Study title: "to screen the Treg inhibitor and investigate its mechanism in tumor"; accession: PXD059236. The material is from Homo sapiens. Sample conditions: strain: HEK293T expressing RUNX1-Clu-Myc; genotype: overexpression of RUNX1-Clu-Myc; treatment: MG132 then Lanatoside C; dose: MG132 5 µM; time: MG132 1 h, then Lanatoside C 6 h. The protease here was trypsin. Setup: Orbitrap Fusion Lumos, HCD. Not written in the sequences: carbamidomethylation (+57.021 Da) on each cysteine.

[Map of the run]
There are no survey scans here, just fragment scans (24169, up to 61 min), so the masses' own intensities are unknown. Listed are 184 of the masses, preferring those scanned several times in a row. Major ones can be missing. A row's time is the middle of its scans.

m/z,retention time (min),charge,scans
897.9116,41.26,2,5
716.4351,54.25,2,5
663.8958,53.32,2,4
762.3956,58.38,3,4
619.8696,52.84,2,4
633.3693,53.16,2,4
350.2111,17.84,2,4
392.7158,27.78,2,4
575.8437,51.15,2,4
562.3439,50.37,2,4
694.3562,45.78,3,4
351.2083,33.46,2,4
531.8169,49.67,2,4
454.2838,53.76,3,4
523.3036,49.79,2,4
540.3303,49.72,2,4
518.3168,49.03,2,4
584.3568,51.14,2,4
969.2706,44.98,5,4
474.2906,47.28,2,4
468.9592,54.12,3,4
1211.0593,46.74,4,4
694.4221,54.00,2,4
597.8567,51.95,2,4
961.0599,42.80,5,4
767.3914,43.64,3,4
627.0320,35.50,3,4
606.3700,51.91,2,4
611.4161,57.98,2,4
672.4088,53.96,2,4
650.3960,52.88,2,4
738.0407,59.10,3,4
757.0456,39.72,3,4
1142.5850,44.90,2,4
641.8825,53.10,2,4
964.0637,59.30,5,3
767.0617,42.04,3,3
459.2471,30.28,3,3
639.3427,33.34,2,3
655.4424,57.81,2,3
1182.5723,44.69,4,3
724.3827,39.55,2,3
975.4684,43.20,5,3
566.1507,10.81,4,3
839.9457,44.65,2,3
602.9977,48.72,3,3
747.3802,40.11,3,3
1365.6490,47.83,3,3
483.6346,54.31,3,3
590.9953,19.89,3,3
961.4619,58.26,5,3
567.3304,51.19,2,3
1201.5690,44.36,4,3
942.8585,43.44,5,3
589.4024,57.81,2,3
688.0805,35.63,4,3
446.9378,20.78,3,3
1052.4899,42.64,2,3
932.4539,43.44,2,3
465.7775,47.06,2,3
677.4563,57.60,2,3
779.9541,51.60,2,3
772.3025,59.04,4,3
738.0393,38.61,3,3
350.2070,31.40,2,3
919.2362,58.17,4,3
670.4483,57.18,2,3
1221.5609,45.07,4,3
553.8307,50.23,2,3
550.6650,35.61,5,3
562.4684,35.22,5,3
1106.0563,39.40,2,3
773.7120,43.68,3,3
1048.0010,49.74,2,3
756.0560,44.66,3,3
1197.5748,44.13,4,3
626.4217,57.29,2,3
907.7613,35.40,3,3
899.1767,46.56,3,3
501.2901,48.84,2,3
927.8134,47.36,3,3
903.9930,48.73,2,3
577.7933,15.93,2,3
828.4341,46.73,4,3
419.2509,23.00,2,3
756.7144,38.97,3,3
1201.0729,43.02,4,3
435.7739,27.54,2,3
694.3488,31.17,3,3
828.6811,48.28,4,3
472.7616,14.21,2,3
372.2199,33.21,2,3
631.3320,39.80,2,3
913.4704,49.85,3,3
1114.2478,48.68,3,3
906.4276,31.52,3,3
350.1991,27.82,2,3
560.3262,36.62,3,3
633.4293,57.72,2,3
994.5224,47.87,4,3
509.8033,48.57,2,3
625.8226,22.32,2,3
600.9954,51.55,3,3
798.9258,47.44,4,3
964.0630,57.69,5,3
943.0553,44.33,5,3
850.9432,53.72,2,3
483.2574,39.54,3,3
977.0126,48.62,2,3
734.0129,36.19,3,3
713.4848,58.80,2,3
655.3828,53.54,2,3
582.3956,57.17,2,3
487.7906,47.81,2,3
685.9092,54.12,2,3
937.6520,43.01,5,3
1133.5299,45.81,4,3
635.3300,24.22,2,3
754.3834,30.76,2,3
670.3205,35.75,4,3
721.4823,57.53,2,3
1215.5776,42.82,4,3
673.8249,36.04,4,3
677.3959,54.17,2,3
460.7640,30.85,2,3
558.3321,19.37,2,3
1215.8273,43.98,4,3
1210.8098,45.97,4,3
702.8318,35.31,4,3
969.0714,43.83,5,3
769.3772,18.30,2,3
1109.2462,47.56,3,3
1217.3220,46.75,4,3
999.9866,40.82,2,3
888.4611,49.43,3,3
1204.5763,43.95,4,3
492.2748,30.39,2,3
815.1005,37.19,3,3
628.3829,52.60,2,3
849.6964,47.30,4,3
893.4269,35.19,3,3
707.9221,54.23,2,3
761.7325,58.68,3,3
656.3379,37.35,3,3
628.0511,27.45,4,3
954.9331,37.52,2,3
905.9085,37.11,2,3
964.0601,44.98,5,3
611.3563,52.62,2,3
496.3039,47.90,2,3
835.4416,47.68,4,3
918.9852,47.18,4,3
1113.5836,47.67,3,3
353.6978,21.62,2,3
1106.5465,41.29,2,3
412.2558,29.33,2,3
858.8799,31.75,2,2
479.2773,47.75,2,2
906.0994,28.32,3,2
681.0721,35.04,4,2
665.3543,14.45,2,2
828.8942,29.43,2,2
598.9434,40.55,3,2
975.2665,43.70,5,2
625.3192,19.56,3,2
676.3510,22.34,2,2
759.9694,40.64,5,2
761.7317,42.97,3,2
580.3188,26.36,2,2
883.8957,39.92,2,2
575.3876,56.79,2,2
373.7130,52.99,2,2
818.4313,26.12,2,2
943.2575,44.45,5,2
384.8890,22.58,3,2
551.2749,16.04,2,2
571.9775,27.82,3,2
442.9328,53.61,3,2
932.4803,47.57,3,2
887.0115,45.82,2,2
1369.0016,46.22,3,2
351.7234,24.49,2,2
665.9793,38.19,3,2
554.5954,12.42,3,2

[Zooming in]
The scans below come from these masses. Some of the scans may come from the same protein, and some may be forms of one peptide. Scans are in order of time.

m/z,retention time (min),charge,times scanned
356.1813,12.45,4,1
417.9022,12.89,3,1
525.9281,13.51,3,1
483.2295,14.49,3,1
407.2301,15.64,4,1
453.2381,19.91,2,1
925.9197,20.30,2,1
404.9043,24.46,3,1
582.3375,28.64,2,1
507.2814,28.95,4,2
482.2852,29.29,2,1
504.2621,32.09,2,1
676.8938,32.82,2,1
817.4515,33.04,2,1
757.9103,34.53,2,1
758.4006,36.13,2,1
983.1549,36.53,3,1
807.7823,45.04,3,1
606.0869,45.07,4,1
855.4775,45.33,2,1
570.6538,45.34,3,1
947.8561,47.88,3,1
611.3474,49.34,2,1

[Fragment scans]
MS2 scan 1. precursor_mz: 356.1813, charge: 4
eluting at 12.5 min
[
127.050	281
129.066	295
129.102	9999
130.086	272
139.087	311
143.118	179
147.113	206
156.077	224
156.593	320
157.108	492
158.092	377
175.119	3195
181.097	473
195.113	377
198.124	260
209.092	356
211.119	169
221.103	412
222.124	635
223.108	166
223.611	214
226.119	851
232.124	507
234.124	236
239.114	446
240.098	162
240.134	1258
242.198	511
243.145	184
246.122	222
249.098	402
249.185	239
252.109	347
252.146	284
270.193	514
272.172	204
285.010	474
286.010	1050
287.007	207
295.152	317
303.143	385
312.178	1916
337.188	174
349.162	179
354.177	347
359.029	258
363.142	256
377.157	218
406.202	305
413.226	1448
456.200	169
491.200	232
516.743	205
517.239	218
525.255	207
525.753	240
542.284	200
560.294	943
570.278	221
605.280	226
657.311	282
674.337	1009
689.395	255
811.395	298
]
Best candidate: EKPQQHNFTHR
Confidence: 99%
Alternative assignments: none
Protein: Transducin beta-like protein 2 (TBL2, Q9Y4P3)
Annotation:
ion	m/z
y2++	156.593
y1-H2O	157.108
y1-NH3	158.092
y1	175.119
b2-H2O	240.134
y2-NH3	295.152
y2	312.178
b3-H2O	337.188
int. PQQ	354.177
y6++	406.202
y3	413.226
y8-H2O++	525.255
y8-NH3++	525.753
y4-H2O	542.284
y4	560.294
int. PQQHN	605.280
y5-NH3	657.311
y5	674.337
y6	811.395

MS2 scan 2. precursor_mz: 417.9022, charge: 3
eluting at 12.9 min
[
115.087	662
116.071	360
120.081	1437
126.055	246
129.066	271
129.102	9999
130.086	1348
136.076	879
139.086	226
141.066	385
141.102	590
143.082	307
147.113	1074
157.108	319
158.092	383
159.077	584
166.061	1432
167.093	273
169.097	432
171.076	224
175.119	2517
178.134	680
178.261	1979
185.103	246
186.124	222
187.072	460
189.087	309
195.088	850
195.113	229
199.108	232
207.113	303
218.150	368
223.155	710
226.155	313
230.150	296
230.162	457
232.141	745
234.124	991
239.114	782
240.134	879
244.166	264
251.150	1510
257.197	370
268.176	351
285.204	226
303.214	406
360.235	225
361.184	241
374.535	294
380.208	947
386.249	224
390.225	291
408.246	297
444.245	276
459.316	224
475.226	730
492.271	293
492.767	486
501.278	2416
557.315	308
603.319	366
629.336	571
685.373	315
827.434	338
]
Best candidate: LHGELQDRKR
Confidence: 99%
Alternative assignments: none
Protein: Nucleolar RNA helicase 2 (DDX21, Q9NR30)
Annotation:
ion	m/z
y1-H2O	157.108
y1-NH3	158.092
y1	175.119
a2	223.155
y3++	230.162
b2	251.150
y2-H2O	285.204
y2	303.214
y9+++	380.208
y6++	408.246
y3	459.316
y8-H2O++	492.271
y8-NH3++	492.767
y8++	501.278
y4-NH3	557.315
y5-NH3	685.373

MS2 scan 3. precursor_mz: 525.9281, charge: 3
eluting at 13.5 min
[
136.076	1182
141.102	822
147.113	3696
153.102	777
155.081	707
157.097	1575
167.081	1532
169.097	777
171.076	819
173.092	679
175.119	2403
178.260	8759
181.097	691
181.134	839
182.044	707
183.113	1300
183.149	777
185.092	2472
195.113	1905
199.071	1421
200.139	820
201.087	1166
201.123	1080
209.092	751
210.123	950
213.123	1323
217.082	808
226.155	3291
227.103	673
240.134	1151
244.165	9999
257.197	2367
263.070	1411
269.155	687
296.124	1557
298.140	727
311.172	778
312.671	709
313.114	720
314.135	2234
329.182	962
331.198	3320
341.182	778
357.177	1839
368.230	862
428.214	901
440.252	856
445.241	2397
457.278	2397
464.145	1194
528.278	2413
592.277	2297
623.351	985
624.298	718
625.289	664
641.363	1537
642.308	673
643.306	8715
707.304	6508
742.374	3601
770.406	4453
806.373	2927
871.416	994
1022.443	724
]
Best candidate: KKAEPSEVDM[+15.9949]NSPK
Confidence: 99%
Alternative assignments: none
Protein: Nucleolar RNA helicase 2 (DDX21, Q9NR30)
Annotation:
ion	m/z
y1	147.113
y3-H2O++	157.097
int. PS-H2O	167.081
int. AE-CO	173.092
int. PS	185.092
int. SE-H2O	199.071
int. KA	200.139
int. AE	201.087
int. EP-H2O	209.092
int. SE	217.082
y2-H2O	226.155
int. EP	227.103
y2	244.165
b2	257.197
int. DM[+15.9949]	263.070
b5-NH3++	269.155
int. EPS-H2O	296.124
int. AEP	298.140
int. KAE-H2O	311.172
b6-NH3++	312.671
int. EPS	314.135
int. KAE	329.182
y3	331.198
y4-NH3	428.214
b4-NH3	440.252
y4	445.241
b4	457.278
int. DM[+15.9949]NS	464.145
y5-CH4SO	528.278
y5	592.277
b6-H2O	623.351
b6	641.363
y6-CH4SO	643.306
y6	707.304
y7-CH4SO	742.374
b7	770.406
y7	806.373
y8-CH4SO	871.416
y9	1022.443

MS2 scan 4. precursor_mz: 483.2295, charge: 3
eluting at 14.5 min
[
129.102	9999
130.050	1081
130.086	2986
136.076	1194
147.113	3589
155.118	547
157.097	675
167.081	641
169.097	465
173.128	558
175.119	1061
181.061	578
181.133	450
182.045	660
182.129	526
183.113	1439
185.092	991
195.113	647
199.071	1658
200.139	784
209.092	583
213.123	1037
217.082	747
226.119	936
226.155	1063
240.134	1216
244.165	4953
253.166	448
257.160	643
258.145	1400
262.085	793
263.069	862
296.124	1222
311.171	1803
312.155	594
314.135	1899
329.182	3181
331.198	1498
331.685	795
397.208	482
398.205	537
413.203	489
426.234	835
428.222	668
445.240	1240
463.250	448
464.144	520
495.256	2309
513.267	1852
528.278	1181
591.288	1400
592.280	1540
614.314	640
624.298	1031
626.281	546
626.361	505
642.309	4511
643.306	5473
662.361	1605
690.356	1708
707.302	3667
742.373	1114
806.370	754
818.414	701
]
Relative to scan 3, the neutral mass is about 128.10 Da lighter. Recurring here: that scan's y1, y2, y3, y4, y5, y6 and y7. Shifted by that mass: scan 3's b4 to 329.182 (b3 here), b6 to 513.267 (b5 here), b7 to 642.309 (b6 here).
Best candidate: KAEPSEVDM[+15.9949]NSPK
Confidence: 99%
Alternative assignments: none
Protein: Nucleolar RNA helicase 2 (DDX21, Q9NR30)
Annotation:
ion	m/z
y1-H2O	129.102
y1-NH3	130.086
y1	147.113
y3-H2O++	157.097
int. PS-H2O	167.081
b2-H2O	182.129
b2-NH3	183.113
int. PS	185.092
int. SE-H2O	199.071
b2	200.139
int. SE	217.082
y2-H2O	226.155
y2	244.165
int. M[+15.9949]N	262.085
int. DM[+15.9949]	263.069
int. EPS-H2O	296.124
b3-H2O	311.171
b3-NH3	312.155
int. EPS	314.135
b3	329.182
y3	331.198
int. PSEV	413.203
b4	426.234
y4	445.240
int. DM[+15.9949]NS	464.144
b5-H2O	495.256
b5	513.267
y5-CH4SO	528.278
y5	592.280
a6	614.314
b6-H2O	624.298
b6	642.309
y6-CH4SO	643.306
y6	707.302
y7-CH4SO	742.373
y7	806.370

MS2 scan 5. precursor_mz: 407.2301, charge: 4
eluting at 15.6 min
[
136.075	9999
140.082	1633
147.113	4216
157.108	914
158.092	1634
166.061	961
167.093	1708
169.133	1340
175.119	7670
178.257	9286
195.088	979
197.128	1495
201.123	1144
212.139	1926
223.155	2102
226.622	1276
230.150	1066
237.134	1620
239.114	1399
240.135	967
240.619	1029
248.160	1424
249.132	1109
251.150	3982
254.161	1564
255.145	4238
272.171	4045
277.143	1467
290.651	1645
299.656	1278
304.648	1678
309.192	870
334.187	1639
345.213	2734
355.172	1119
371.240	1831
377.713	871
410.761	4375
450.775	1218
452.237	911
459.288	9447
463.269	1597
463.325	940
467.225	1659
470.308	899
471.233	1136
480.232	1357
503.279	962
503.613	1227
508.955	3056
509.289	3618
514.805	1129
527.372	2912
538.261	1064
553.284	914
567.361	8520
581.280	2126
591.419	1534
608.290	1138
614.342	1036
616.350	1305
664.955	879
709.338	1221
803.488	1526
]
Best candidate: THRGEQPPRPVVPR
Confidence: 99%
Alternative assignments: none
Protein: Zinc finger protein 48 (ZNF48, Q96MX3)
Annotation:
ion	m/z
y1-H2O	157.108
y1-NH3	158.092
int. PV-CO	169.133
y1	175.119
int. PV	197.128
b4++	226.622
b2	239.114
y2-H2O	254.161
y2-NH3	255.145
y2	272.171
b6++	355.172
y3	371.240
y7++	410.761
y8-NH3++	450.775
b4	452.237
y8++	459.288
y12+++	463.269
y4	470.308
int. RGEQ	471.233
int. HRGE	480.232
y13+++	508.955
y13+++ isotope	509.289
y9-NH3++	514.805
a5	553.284
y5	567.361
b5	581.280
y11++	616.350
b6	709.338
y7-NH3	803.488

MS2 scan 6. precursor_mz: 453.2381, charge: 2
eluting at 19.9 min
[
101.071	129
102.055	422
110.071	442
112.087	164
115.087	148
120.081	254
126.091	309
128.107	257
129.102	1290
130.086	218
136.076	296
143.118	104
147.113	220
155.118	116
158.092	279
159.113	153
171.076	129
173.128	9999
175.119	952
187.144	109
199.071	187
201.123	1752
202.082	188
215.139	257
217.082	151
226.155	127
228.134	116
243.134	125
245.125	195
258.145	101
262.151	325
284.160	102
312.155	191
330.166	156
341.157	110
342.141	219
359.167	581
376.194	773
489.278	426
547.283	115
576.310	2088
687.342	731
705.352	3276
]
Best candidate: SLESINSR
Confidence: 99%
Alternative assignments: none
Protein: Large ribosomal subunit protein eL30 (RPL30, P62888)
Annotation:
ion	m/z
imm E	102.055
imm R-NH3	112.087
y1-NH3	158.092
a2	173.128
y1	175.119
int. ES-H2O	199.071
b2	201.123
int. NS	202.082
int. LE-CO	215.139
int. ES	217.082
int. IN	228.134
int. LE	243.134
y2-NH3	245.125
y2	262.151
b3-H2O	312.155
b3	330.166
y3-NH3	359.167
y3	376.194
y4	489.278
y5	576.310
y6-H2O	687.342
y6	705.352

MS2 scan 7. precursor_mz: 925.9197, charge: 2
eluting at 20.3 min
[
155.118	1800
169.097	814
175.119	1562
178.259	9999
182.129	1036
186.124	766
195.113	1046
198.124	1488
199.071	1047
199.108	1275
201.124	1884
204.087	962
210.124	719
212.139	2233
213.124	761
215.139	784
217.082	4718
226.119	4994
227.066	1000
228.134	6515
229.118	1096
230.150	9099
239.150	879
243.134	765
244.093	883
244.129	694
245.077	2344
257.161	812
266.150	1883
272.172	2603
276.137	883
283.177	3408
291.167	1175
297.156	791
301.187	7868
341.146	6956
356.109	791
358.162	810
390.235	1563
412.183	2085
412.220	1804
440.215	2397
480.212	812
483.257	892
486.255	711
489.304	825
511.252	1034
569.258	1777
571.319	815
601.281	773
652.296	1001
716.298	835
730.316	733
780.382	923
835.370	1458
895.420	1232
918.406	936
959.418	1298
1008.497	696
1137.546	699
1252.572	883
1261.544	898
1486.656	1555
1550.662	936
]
Best candidate: TKAPQDVEM[+15.9949]KDLEDES
Confidence: 60%
Alternative assignments: none
Protein: Uncharacterized protein C11orf98 (C11orf98, E9PRG8), if the peptide is right
Annotation:
ion	m/z
b2-H2O	212.139
b2-NH3	213.124
y2-H2O	217.082
b2	230.150
b3-H2O	283.177
int. APQ	297.156
b3	301.187
int. PQD	341.146
int. DLE	358.162
int. APQD	412.183
int. PQDV	440.215
int. KDLE	486.255
int. PQDVE	569.258
y7	835.370
y8-CH4SO	918.406
y11-CH4SO	1261.544
y13-CH4SO	1486.656
y13	1550.662

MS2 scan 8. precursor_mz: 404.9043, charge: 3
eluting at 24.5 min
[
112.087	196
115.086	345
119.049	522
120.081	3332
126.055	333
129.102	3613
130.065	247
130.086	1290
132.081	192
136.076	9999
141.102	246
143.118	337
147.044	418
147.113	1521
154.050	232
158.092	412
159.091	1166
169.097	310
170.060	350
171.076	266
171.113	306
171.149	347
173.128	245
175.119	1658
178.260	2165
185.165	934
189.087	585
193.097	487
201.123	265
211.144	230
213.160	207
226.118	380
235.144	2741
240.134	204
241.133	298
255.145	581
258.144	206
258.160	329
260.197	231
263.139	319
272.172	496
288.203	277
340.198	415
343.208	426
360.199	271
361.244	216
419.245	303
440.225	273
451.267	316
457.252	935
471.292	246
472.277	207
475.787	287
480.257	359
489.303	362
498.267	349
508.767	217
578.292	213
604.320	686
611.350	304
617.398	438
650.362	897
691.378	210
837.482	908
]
Best candidate: YVLGYKQTLK
Confidence: 99%
Alternative assignments: none
Protein: Large ribosomal subunit protein eL30 (RPL30, P62888)
Annotation:
ion	m/z
y1-H2O	129.102
y1-NH3	130.086
imm Y	136.076
int. LG-CO	143.118
y1	147.113
int. LG	171.113
int. VL-CO	185.165
int. VL	213.160
a2	235.144
y2	260.197
b2	263.139
y3	361.244
y7++	419.245
y4-H2O	471.292
y4-NH3	472.277
y8++	475.787
y4	489.303
b5-H2O	578.292
y5	617.398
y7	837.482
Probably mixed in: KGPQSLFNAPR (3+), giving y1 175.119, y2 272.172, y3 343.208, y4 457.252, b5 498.267, y5 604.320, b6 611.350

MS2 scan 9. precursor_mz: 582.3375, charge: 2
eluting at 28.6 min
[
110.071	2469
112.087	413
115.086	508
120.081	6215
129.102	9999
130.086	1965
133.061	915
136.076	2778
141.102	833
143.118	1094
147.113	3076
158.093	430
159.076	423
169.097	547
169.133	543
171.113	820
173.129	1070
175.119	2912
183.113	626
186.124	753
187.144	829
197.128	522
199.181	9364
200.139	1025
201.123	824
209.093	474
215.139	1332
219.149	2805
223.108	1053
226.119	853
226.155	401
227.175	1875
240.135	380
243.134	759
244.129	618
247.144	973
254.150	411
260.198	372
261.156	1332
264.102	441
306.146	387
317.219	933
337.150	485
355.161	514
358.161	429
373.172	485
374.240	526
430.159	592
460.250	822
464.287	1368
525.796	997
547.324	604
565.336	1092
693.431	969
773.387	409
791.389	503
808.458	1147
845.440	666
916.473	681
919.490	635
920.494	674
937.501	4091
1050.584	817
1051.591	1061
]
Best candidate: IIEDKTFGLK
Confidence: 99%
Alternative assignments: none
Protein: Zinc finger CCCH domain-containing protein 15 (ZC3H15, Q8WU90)
Annotation:
ion	m/z
imm F	120.081
y1-H2O	129.102
y1-NH3	130.086
int. GL-CO	143.118
y1	147.113
int. GL	171.113
a2	199.181
int. IE-CO	215.139
b2	227.175
int. IE	243.134
int. DK	244.129
y2	260.198
int. TFG	306.146
y3	317.219
int. EDK-H2O	355.161
int. IED	358.161
int. EDK	373.172
y8-H2O++	460.250
y4	464.287
y9++	525.796
y5-H2O	547.324
y5	565.336
y6	693.431
y7	808.458
y8-H2O	919.490
y8-H2O isotope	920.494
y8	937.501
y9	1050.584
y9 isotope	1051.591

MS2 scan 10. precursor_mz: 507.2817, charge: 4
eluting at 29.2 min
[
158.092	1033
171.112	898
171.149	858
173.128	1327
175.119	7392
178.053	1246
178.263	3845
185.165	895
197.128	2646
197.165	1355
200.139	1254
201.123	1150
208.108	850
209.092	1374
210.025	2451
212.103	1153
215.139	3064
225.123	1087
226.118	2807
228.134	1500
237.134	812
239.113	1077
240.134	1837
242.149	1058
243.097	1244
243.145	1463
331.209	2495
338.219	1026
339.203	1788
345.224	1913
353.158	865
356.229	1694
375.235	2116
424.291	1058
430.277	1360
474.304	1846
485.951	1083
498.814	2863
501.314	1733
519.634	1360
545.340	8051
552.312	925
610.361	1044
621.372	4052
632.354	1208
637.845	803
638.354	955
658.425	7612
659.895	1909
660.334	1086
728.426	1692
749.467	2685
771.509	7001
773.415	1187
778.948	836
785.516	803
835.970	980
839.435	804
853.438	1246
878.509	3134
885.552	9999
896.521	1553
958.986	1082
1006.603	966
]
Best candidate: [+42.0106]-AELNTHVNVKEKIYAVR
Confidence: 99%
Alternative assignments: none
Protein: SPATS2-like protein (SPATS2L, Q9NUQ6)
Annotation:
ion	m/z
y1-NH3	158.092
y1	175.119
b2	243.097
y3	345.224
int. NTH	353.158
y6++	375.235
y12+++	485.951
y13+++	519.634
y10++	610.361
y5	621.372
y16+++	638.354
y11++	659.895
y12++	728.426
y6	749.467
y13++	778.948
y14++	835.970
y7	878.509
y8	1006.603

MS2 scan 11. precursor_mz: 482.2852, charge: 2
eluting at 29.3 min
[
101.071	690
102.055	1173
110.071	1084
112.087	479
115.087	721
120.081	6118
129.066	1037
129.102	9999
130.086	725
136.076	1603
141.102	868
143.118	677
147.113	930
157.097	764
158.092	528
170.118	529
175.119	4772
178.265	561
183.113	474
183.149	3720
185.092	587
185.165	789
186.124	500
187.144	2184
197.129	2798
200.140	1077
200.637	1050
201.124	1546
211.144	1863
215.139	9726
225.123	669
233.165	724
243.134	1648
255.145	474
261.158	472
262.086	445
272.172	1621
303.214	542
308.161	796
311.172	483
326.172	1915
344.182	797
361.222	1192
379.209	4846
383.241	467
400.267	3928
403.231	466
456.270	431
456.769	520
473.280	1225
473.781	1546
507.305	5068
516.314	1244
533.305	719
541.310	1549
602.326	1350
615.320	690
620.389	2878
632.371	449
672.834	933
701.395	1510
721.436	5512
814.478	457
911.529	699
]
Best candidate: EITLKGFR
Confidence: 99%
Alternative assignments: none
Protein: Nucleolar RNA helicase 2 (DDX21, Q9NR30) (or a close relative)
Annotation:
ion	m/z
a1	102.055
imm R-NH3	112.087
imm F	120.081
y1-NH3	158.092
y1	175.119
int. KG	186.124
a2	215.139
b2-H2O	225.123
b2	243.134
b3-H2O	326.172
b3	344.182
y6++	361.222
y3	379.209
prec-H2O++	473.280
y4	507.305
y5	620.389
y6	721.436

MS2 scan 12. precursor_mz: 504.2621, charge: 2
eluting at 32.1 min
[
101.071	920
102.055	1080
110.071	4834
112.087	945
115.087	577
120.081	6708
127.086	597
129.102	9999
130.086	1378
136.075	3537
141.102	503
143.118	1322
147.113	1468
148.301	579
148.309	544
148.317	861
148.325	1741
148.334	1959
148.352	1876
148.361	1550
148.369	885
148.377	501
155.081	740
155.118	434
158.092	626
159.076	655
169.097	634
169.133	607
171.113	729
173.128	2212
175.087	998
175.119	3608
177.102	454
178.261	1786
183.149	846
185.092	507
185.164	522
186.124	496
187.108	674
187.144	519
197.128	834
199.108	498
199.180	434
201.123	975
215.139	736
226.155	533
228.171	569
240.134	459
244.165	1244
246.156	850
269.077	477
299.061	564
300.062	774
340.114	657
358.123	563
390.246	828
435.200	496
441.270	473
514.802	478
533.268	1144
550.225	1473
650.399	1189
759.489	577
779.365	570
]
Best candidate: unknown

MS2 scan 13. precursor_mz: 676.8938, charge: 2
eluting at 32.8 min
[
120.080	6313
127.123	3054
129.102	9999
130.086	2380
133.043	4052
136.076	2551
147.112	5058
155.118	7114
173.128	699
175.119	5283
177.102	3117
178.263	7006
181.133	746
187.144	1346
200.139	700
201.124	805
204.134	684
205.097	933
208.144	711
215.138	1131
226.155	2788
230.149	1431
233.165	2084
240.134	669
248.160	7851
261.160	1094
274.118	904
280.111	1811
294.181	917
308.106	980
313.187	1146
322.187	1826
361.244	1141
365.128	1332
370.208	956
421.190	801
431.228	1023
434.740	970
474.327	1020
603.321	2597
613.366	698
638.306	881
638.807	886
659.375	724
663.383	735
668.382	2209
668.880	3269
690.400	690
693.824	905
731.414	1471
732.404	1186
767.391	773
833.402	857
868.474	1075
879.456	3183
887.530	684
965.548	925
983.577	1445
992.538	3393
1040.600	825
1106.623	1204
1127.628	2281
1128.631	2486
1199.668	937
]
Best candidate: RKTMQPHLLTK
Confidence: 90%
Alternative assignments: none
Protein: Envoplakin (EVPL, Q92817)
Annotation:
ion	m/z
y1-H2O	129.102
y1-NH3	130.086
y1	147.112
y2-H2O	230.149
y2	248.160
y3	361.244
b7-H2O++	431.228
y4	474.327
prec-NH3++	668.382
prec-NH3++ isotope	668.880
b7	879.456
b8	992.538

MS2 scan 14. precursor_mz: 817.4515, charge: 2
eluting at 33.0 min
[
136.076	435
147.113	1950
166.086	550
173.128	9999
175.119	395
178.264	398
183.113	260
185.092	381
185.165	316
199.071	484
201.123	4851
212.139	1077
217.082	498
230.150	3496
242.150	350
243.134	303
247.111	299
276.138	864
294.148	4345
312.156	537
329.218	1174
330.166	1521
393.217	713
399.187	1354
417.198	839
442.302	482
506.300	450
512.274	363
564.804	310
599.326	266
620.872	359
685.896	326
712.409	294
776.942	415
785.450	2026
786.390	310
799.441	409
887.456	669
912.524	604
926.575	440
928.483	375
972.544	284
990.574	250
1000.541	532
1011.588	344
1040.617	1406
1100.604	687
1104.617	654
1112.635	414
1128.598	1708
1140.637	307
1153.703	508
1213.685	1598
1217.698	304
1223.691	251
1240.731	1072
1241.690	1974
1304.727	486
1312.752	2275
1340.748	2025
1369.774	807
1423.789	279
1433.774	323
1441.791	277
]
Compared with scan 6, this peptide measures about 728.43 Da heavier. Shared peaks include scan 6's b2 and b3. Moved by the same mass: that scan's y2 to 990.574 (y8 here), y3 to 1104.617 (y9 here), y4 to 1217.698 (y10 here), y5 to 1304.727 (y11 here), y6 to 1433.774 (y12 here).
Best candidate: SLESINSRLQLVM[+15.9949]K
Confidence: 99%
Alternative assignments: none
Protein: Large ribosomal subunit protein eL30 (RPL30, P62888)
Annotation:
ion	m/z
y1	147.113
a2	173.128
b2-H2O	183.113
int. ES-H2O	199.071
b2	201.123
int. ES	217.082
y2-CH4SO	230.150
int. LQ	242.150
int. LE	243.134
int. VM[+15.9949]	247.111
y2-H2O	276.138
y2	294.148
b3-H2O	312.156
y3-CH4SO	329.218
b3	330.166
y3	393.217
b4-H2O	399.187
b4	417.198
y4-CH4SO	442.302
y4	506.300
b5-H2O	512.274
b10++	564.804
prec-CH4SO++	785.450
b8	887.456
y8-CH4SO	926.575
a9	972.544
y8	990.574
b9	1000.541
y9-CH4SO	1040.617
a10	1100.604
y9	1104.617
b10	1128.598
y10-CH4SO	1153.703
a11	1213.685
y10	1217.698
y11-CH4SO	1240.731
b11	1241.690
y11	1304.727
a12	1312.752
b12	1340.748
y12-CH4SO	1369.774
b13-CH4SO	1423.789
y12	1433.774

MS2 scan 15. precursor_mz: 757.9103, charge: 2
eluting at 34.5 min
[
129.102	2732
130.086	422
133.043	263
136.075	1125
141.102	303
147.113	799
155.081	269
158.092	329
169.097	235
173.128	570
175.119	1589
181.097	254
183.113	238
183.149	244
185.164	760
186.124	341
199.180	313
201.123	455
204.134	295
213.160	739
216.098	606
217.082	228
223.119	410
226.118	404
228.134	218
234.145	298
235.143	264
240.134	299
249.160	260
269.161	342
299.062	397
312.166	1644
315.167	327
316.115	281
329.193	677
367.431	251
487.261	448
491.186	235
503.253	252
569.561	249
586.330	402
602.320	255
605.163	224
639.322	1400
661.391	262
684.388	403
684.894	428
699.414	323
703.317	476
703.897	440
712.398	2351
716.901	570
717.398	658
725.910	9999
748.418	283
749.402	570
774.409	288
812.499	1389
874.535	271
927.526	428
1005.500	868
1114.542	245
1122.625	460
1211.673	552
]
Best candidate: M[+15.9949]RNGIDILVGTPGR
Confidence: 99%
Alternative assignments: none
Protein: Nucleolar RNA helicase 2 (DDX21, Q9NR30)
Annotation:
ion	m/z
y1-NH3	158.092
y1	175.119
y3-NH3	312.166
y3	329.193
y5	487.261
y6	586.330
b6-CH4SO	639.322
y13++	684.388
y13++ isotope	684.894
y7	699.414
b6	703.317
prec-CH4SO++	725.910
prec-NH3++	749.402
y8	812.499
y9	927.526
b11-CH4SO	1122.625
y12	1211.673

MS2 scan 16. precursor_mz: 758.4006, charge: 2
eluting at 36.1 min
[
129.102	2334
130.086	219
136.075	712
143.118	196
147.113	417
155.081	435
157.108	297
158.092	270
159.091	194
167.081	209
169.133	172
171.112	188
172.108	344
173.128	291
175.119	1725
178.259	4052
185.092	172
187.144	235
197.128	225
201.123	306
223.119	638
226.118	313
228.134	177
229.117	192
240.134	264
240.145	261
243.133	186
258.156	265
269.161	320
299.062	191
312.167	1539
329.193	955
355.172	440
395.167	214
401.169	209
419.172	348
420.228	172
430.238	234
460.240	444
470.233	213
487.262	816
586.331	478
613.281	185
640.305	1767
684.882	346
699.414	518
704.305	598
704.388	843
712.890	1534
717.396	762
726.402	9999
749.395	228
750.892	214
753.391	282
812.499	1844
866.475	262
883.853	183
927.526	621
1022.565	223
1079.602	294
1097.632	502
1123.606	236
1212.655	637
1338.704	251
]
Relative to scan 15, this peptide measures about 0.98 Da heavier. Shared peaks include that scan's y1, y3, y5, y6, y7, y8 and y9. Shifted by that mass, divided by the ion's charge: scan 15's b6 to 704.305, y12 to 1212.655, y13++ to 684.882.
Best candidate: M[+15.9949]RN[+0.9840]GIDILVGTPGR
Confidence: 99%
Alternative assignments: none
Protein: Nucleolar RNA helicase 2 (DDX21, Q9NR30)
Annotation:
ion	m/z
y1-H2O	157.108
y1-NH3	158.092
y1	175.119
b2-CH4SO	240.145
y3-NH3	312.167
y3	329.193
b3-CH4SO	355.172
int. N[+0.9840]GID	401.169
b3	419.172
y4	430.238
y5-NH3	470.233
y5	487.262
y6	586.331
b6-CH4SO	640.305
y13++	684.882
y7	699.414
b6	704.305
prec-CH4SO++	726.402
prec-H2O++	749.395
b7-CH4SO	753.391
y8	812.499
b8-CH4SO	866.475
y9	927.526
b10-CH4SO	1022.565
y11	1097.632
b11-CH4SO	1123.606
y12	1212.655

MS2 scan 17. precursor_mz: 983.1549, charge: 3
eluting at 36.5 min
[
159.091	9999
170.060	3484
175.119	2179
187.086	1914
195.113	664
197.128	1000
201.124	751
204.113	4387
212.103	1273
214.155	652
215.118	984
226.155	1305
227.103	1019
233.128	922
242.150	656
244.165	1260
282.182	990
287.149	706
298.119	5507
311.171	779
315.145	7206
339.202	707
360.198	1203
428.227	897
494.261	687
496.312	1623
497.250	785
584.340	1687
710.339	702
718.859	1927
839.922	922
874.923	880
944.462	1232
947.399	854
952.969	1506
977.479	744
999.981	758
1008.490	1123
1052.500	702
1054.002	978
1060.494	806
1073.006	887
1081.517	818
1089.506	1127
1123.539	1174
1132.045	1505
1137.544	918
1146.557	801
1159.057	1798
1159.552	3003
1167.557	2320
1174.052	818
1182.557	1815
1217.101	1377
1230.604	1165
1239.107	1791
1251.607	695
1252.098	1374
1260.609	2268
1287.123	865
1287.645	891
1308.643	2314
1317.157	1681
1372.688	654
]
Best candidate: WQLSVATEQPELEGPREGYGGFRGQR
Confidence: 90%
Alternative assignments: none
Protein: Nucleolar RNA helicase 2 (DDX21, Q9NR30)
Annotation:
ion	m/z
imm W	159.091
y1	175.119
int. LS	201.124
int. QL-CO	214.155
int. PE	227.103
int. QL	242.150
a2	287.149
b2-NH3	298.119
b2	315.145
y3	360.198
b3	428.227
b4-H2O	497.250
y13-NH3++	710.339
y13++	718.859
y15++	839.922
y17-NH3++	944.462
y17++	952.969
prec-NH3+++	977.479
y18-NH3++	1008.490
y19-NH3++	1073.006
y19++	1081.517
b10-NH3	1123.539
y20++	1132.045
y21-NH3++	1159.057
y21-NH3++ isotope	1159.552
y21++	1167.557
y22++	1217.101
b11-H2O	1251.607
y23-NH3++	1252.098
y23++	1260.609
y24-NH3++	1308.643
y24++	1317.157

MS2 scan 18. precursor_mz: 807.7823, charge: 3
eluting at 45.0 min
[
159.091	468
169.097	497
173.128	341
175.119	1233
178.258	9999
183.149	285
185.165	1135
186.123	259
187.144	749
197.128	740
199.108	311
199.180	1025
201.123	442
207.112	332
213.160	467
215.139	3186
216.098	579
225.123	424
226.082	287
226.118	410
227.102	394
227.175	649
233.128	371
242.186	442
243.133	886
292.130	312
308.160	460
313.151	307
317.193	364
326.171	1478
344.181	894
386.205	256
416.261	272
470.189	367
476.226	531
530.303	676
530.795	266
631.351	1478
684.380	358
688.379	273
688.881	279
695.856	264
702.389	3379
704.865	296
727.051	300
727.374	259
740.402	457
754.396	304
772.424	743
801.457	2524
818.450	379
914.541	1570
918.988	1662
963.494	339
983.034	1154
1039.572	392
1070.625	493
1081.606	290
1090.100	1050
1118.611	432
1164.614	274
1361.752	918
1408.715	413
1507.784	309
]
Compared with scan 11, this peptide measures about 1457.77 Da heavier. The peaks in common include scan 11's b2, b3 and y1. Moved by the same mass, divided by the ion's charge: scan 11's y6++ to 1090.100 (y21++ here).
Best candidate: EITLKGFRN[+0.9840]GSFGVLVATNVAAR
Confidence: 90%
Alternative assignments: none
Protein: Nucleolar RNA helicase 2 (DDX21, Q9NR30)
Annotation:
ion	m/z
y1	175.119
int. VL-CO	185.165
int. KG	186.123
int. VL	213.160
a2	215.139
int. TN	216.098
b2-H2O	225.123
int. LK	242.186
b2	243.133
int. GSF	292.130
y3	317.193
b3-H2O	326.171
b3	344.181
int. VATN	386.205
y4	416.261
int. GFRN[+0.9840]	476.226
y5	530.303
b9++	530.795
y6	631.351
y7-H2O	684.380
b13-H2O++	695.856
y7	702.389
b13++	704.865
b14++	754.396
b7-NH3	772.424
y8	801.457
y9	914.541
y18++	918.988
y19++	983.034
y20++	1039.572
y11	1070.625
y21++	1090.100
y14	1361.752
b13	1408.715
b14	1507.784

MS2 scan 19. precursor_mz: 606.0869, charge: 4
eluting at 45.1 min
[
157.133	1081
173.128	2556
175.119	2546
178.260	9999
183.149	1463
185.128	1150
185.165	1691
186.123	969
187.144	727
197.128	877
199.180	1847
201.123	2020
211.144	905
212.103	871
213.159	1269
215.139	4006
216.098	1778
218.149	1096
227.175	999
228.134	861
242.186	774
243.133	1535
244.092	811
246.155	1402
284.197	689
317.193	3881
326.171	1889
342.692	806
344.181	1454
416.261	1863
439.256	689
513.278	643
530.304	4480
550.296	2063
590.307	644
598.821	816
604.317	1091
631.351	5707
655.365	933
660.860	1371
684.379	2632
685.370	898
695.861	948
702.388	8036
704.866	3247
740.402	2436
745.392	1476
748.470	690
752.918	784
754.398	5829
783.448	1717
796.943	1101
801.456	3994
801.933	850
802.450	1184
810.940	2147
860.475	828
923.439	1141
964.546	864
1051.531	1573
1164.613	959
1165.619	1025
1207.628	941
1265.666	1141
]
Same neutral mass as scan 18, at another charge and at about the same time. The peaks in common include scan 18's b14++, y1, y3, y4, y5, y6, y7 and y8.
Best candidate: EITLKGFRN[+0.9840]GSFGVLVATNVAAR
Confidence: 90%
Alternative assignments: none
Protein: Nucleolar RNA helicase 2 (DDX21, Q9NR30)
Annotation:
ion	m/z
y1	175.119
int. VL-CO	185.165
int. KG	186.123
int. VL	213.159
a2	215.139
int. TN	216.098
int. LK	242.186
b2	243.133
y2	246.155
int. LVA	284.197
y3	317.193
b3-H2O	326.171
y7-H2O++	342.692
b3	344.181
y4	416.261
b4-H2O	439.256
y5-NH3	513.278
y5	530.304
b10-H2O++	550.296
y6	631.351
y7-H2O	684.379
b13-H2O++	695.861
y7	702.388
b13++	704.866
b14-H2O++	745.392
b14++	754.398
y8-H2O	783.448
y8	801.456
b15-H2O++	801.933
b15++	810.940
b16++	860.475

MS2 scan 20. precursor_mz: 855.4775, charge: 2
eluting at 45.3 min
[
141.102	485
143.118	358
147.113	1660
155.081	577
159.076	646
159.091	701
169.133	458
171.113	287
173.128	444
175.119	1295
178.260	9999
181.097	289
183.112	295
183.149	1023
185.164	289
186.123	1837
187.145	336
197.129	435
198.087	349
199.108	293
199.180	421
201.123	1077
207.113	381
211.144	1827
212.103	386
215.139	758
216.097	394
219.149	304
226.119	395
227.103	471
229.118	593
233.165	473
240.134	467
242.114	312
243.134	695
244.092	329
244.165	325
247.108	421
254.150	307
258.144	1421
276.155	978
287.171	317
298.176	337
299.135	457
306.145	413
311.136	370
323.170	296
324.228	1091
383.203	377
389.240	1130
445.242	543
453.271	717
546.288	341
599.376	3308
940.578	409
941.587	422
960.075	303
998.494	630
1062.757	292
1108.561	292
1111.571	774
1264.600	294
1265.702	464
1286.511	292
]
Best candidate: TGTGKTFSFAIPLIEK
Confidence: 99%
Alternative assignments: none
Protein: Nucleolar RNA helicase 2 (DDX21, Q9NR30)
Annotation:
ion	m/z
y1	147.113
b2	159.076
int. GTG-H2O	198.087
int. GTG	216.097
b3-H2O	242.114
y2-H2O	258.144
y2	276.155
int. TGK	287.171
b4-H2O	299.135
int. SFA	306.145
int. IPL	324.228
y3	389.240
b5	445.242
int. PLIE	453.271
b6	546.288
y5	599.376
b10	998.494
b11	1111.571
y11	1265.702

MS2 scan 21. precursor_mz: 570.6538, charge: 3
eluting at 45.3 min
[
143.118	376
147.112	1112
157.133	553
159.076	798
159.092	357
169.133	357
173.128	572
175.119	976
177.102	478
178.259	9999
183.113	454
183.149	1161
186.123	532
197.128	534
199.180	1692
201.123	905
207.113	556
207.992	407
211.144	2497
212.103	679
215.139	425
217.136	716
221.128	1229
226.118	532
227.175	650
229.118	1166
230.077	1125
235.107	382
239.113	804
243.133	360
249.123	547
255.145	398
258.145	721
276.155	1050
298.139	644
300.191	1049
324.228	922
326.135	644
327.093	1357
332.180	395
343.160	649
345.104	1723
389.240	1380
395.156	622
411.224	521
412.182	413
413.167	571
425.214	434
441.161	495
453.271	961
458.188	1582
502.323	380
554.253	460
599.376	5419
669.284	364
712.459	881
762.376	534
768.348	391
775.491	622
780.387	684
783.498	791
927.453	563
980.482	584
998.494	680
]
Same neutral mass as scan 20, in a different charge state and at about the same time. Recurring here: that scan's b2, b10, y1, y2, y3 and y5.
Best candidate: TGTGKTFSFAIPLIEK
Confidence: 99%
Alternative assignments: none
Protein: Nucleolar RNA helicase 2 (DDX21, Q9NR30)
Annotation:
ion	m/z
y1	147.112
b2	159.076
y2-H2O	258.145
y2	276.155
y5++	300.191
int. IPL	324.228
y3	389.240
int. PLIE	453.271
y4	502.323
y5	599.376
y6	712.459
b8-H2O	762.376
b8	780.387
y7	783.498
b9	927.453
b10-H2O	980.482
b10	998.494

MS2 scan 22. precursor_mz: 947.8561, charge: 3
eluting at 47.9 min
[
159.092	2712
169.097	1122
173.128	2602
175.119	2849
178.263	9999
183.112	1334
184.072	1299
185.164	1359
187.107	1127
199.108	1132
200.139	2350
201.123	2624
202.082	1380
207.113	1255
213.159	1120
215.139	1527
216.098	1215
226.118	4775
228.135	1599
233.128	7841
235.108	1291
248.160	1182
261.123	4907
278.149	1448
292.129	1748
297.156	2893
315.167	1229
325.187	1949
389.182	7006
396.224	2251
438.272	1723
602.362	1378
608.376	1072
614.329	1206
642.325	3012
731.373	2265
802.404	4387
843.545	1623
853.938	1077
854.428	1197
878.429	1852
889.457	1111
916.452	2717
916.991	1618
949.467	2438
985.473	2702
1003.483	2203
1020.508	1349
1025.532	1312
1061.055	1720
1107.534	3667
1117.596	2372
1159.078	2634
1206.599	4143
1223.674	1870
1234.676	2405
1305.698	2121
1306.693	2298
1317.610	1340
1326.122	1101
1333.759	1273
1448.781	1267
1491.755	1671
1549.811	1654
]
Best candidate: APQVLVLAPTRELAN[+0.9840]QVSKDFSDITK
Confidence: 30%
Alternative assignments: APQVLVLAPTRELANQ[+0.9840]VSKDFSDITK, 10%
Protein: Nucleolar RNA helicase 2 (DDX21, Q9NR30), if the peptide is right
Annotation (top candidate):
ion	m/z
b2	169.097
y2	248.160
b3	297.156
b4	396.224
b6	608.376
y18++	1025.532
y19++	1061.055
y20++	1117.596
y22++	1223.674

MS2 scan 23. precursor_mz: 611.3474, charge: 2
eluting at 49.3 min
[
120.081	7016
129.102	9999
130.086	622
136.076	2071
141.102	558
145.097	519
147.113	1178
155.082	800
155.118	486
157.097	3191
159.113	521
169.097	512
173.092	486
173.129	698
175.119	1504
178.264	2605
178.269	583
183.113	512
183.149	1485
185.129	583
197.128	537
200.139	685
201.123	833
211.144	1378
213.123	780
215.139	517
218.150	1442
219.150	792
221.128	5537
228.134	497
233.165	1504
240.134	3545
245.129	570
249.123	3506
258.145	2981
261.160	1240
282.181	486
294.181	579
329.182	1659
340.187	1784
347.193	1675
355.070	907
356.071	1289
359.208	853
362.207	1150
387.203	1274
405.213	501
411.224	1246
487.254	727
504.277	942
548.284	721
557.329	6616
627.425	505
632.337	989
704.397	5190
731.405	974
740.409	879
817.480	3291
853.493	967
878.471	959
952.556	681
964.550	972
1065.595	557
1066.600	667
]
Best candidate: GVTFLFPIQ[+0.9840]AK
Confidence: 99%
Alternative assignments: none
Protein: Nucleolar RNA helicase 2 (DDX21, Q9NR30)
Annotation:
ion	m/z
imm F	120.081
a2	129.102
y1-NH3	130.086
y1	147.113
b2	157.097
int. PI-CO	183.149
y2-H2O	200.139
y2-NH3	201.123
int. PI	211.144
y2	218.150
int. TF-CO	221.128
int. FL-CO	233.165
b3-H2O	240.134
int. FP	245.129
int. TF	249.123
b3	258.145
int. FL	261.160
y3-H2O	329.182
int. PIQ[+0.9840]	340.187
y3	347.193
int. TFL	362.207
b4-H2O	387.203
b4	405.213
int. PIQ[+0.9840]A	411.224
int. FPIQ[+0.9840]	487.254
y5	557.329
y6	704.397
y7	817.480
y8	964.550
y9	1065.595
y9 isotope	1066.600

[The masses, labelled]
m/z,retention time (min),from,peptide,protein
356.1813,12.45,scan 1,EKPQQHNFTHR,TBL2
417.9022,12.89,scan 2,LHGELQDRKR,DDX21
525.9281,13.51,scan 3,KKAEPSEVDM[+15.9949]NSPK,DDX21
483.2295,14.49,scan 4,KAEPSEVDM[+15.9949]NSPK,DDX21
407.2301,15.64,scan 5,THRGEQPPRPVVPR,ZNF48
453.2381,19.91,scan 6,SLESINSR,RPL30
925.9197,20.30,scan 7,TKAPQDVEM[+15.9949]KDLEDES (uncertain),"C11orf98, if the peptide is right"
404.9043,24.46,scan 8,YVLGYKQTLK,RPL30
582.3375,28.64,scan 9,IIEDKTFGLK,ZC3H15
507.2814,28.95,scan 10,[+42.0106]-AELNTHVNVKEKIYAVR,SPATS2L
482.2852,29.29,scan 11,EITLKGFR,DDX21 (or a close relative)
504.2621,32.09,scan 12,not assigned,-
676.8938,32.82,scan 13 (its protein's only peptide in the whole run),RKTMQPHLLTK,EVPL (rests on one peptide)
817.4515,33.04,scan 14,SLESINSRLQLVM[+15.9949]K,RPL30
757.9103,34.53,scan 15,M[+15.9949]RNGIDILVGTPGR,DDX21
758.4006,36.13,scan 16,M[+15.9949]RN[+0.9840]GIDILVGTPGR,DDX21
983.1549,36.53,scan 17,WQLSVATEQPELEGPREGYGGFRGQR,DDX21
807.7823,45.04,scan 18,EITLKGFRN[+0.9840]GSFGVLVATNVAAR,DDX21
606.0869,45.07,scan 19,EITLKGFRN[+0.9840]GSFGVLVATNVAAR,DDX21
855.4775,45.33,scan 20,TGTGKTFSFAIPLIEK,DDX21
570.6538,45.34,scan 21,TGTGKTFSFAIPLIEK,DDX21
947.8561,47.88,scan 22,APQVLVLAPTRELAN[+0.9840]QVSKDFSDITK (only a guess),"DDX21, if the peptide is right"
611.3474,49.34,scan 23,GVTFLFPIQ[+0.9840]AK,DDX21

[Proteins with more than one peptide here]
- Scans 2, 3, 4, 11, 15, 16, 17, 18, 19, 20, 21 and 23: 9 peptides of Nucleolar RNA helicase 2 (DDX21, Q9NR30). These scans cover residues 60-73, 205-215, 232-257, 305-318, 477-499 and 703-728 of its 783 residues. 1 of the peptides could also come from a close relative. Scan 22 may belong here too.
- Scans 6, 8 and 14: 3 peptides of Large ribosomal subunit protein eL30 (RPL30, P62888). These scans cover residues 10-23 and 27-36 of its 115 residues.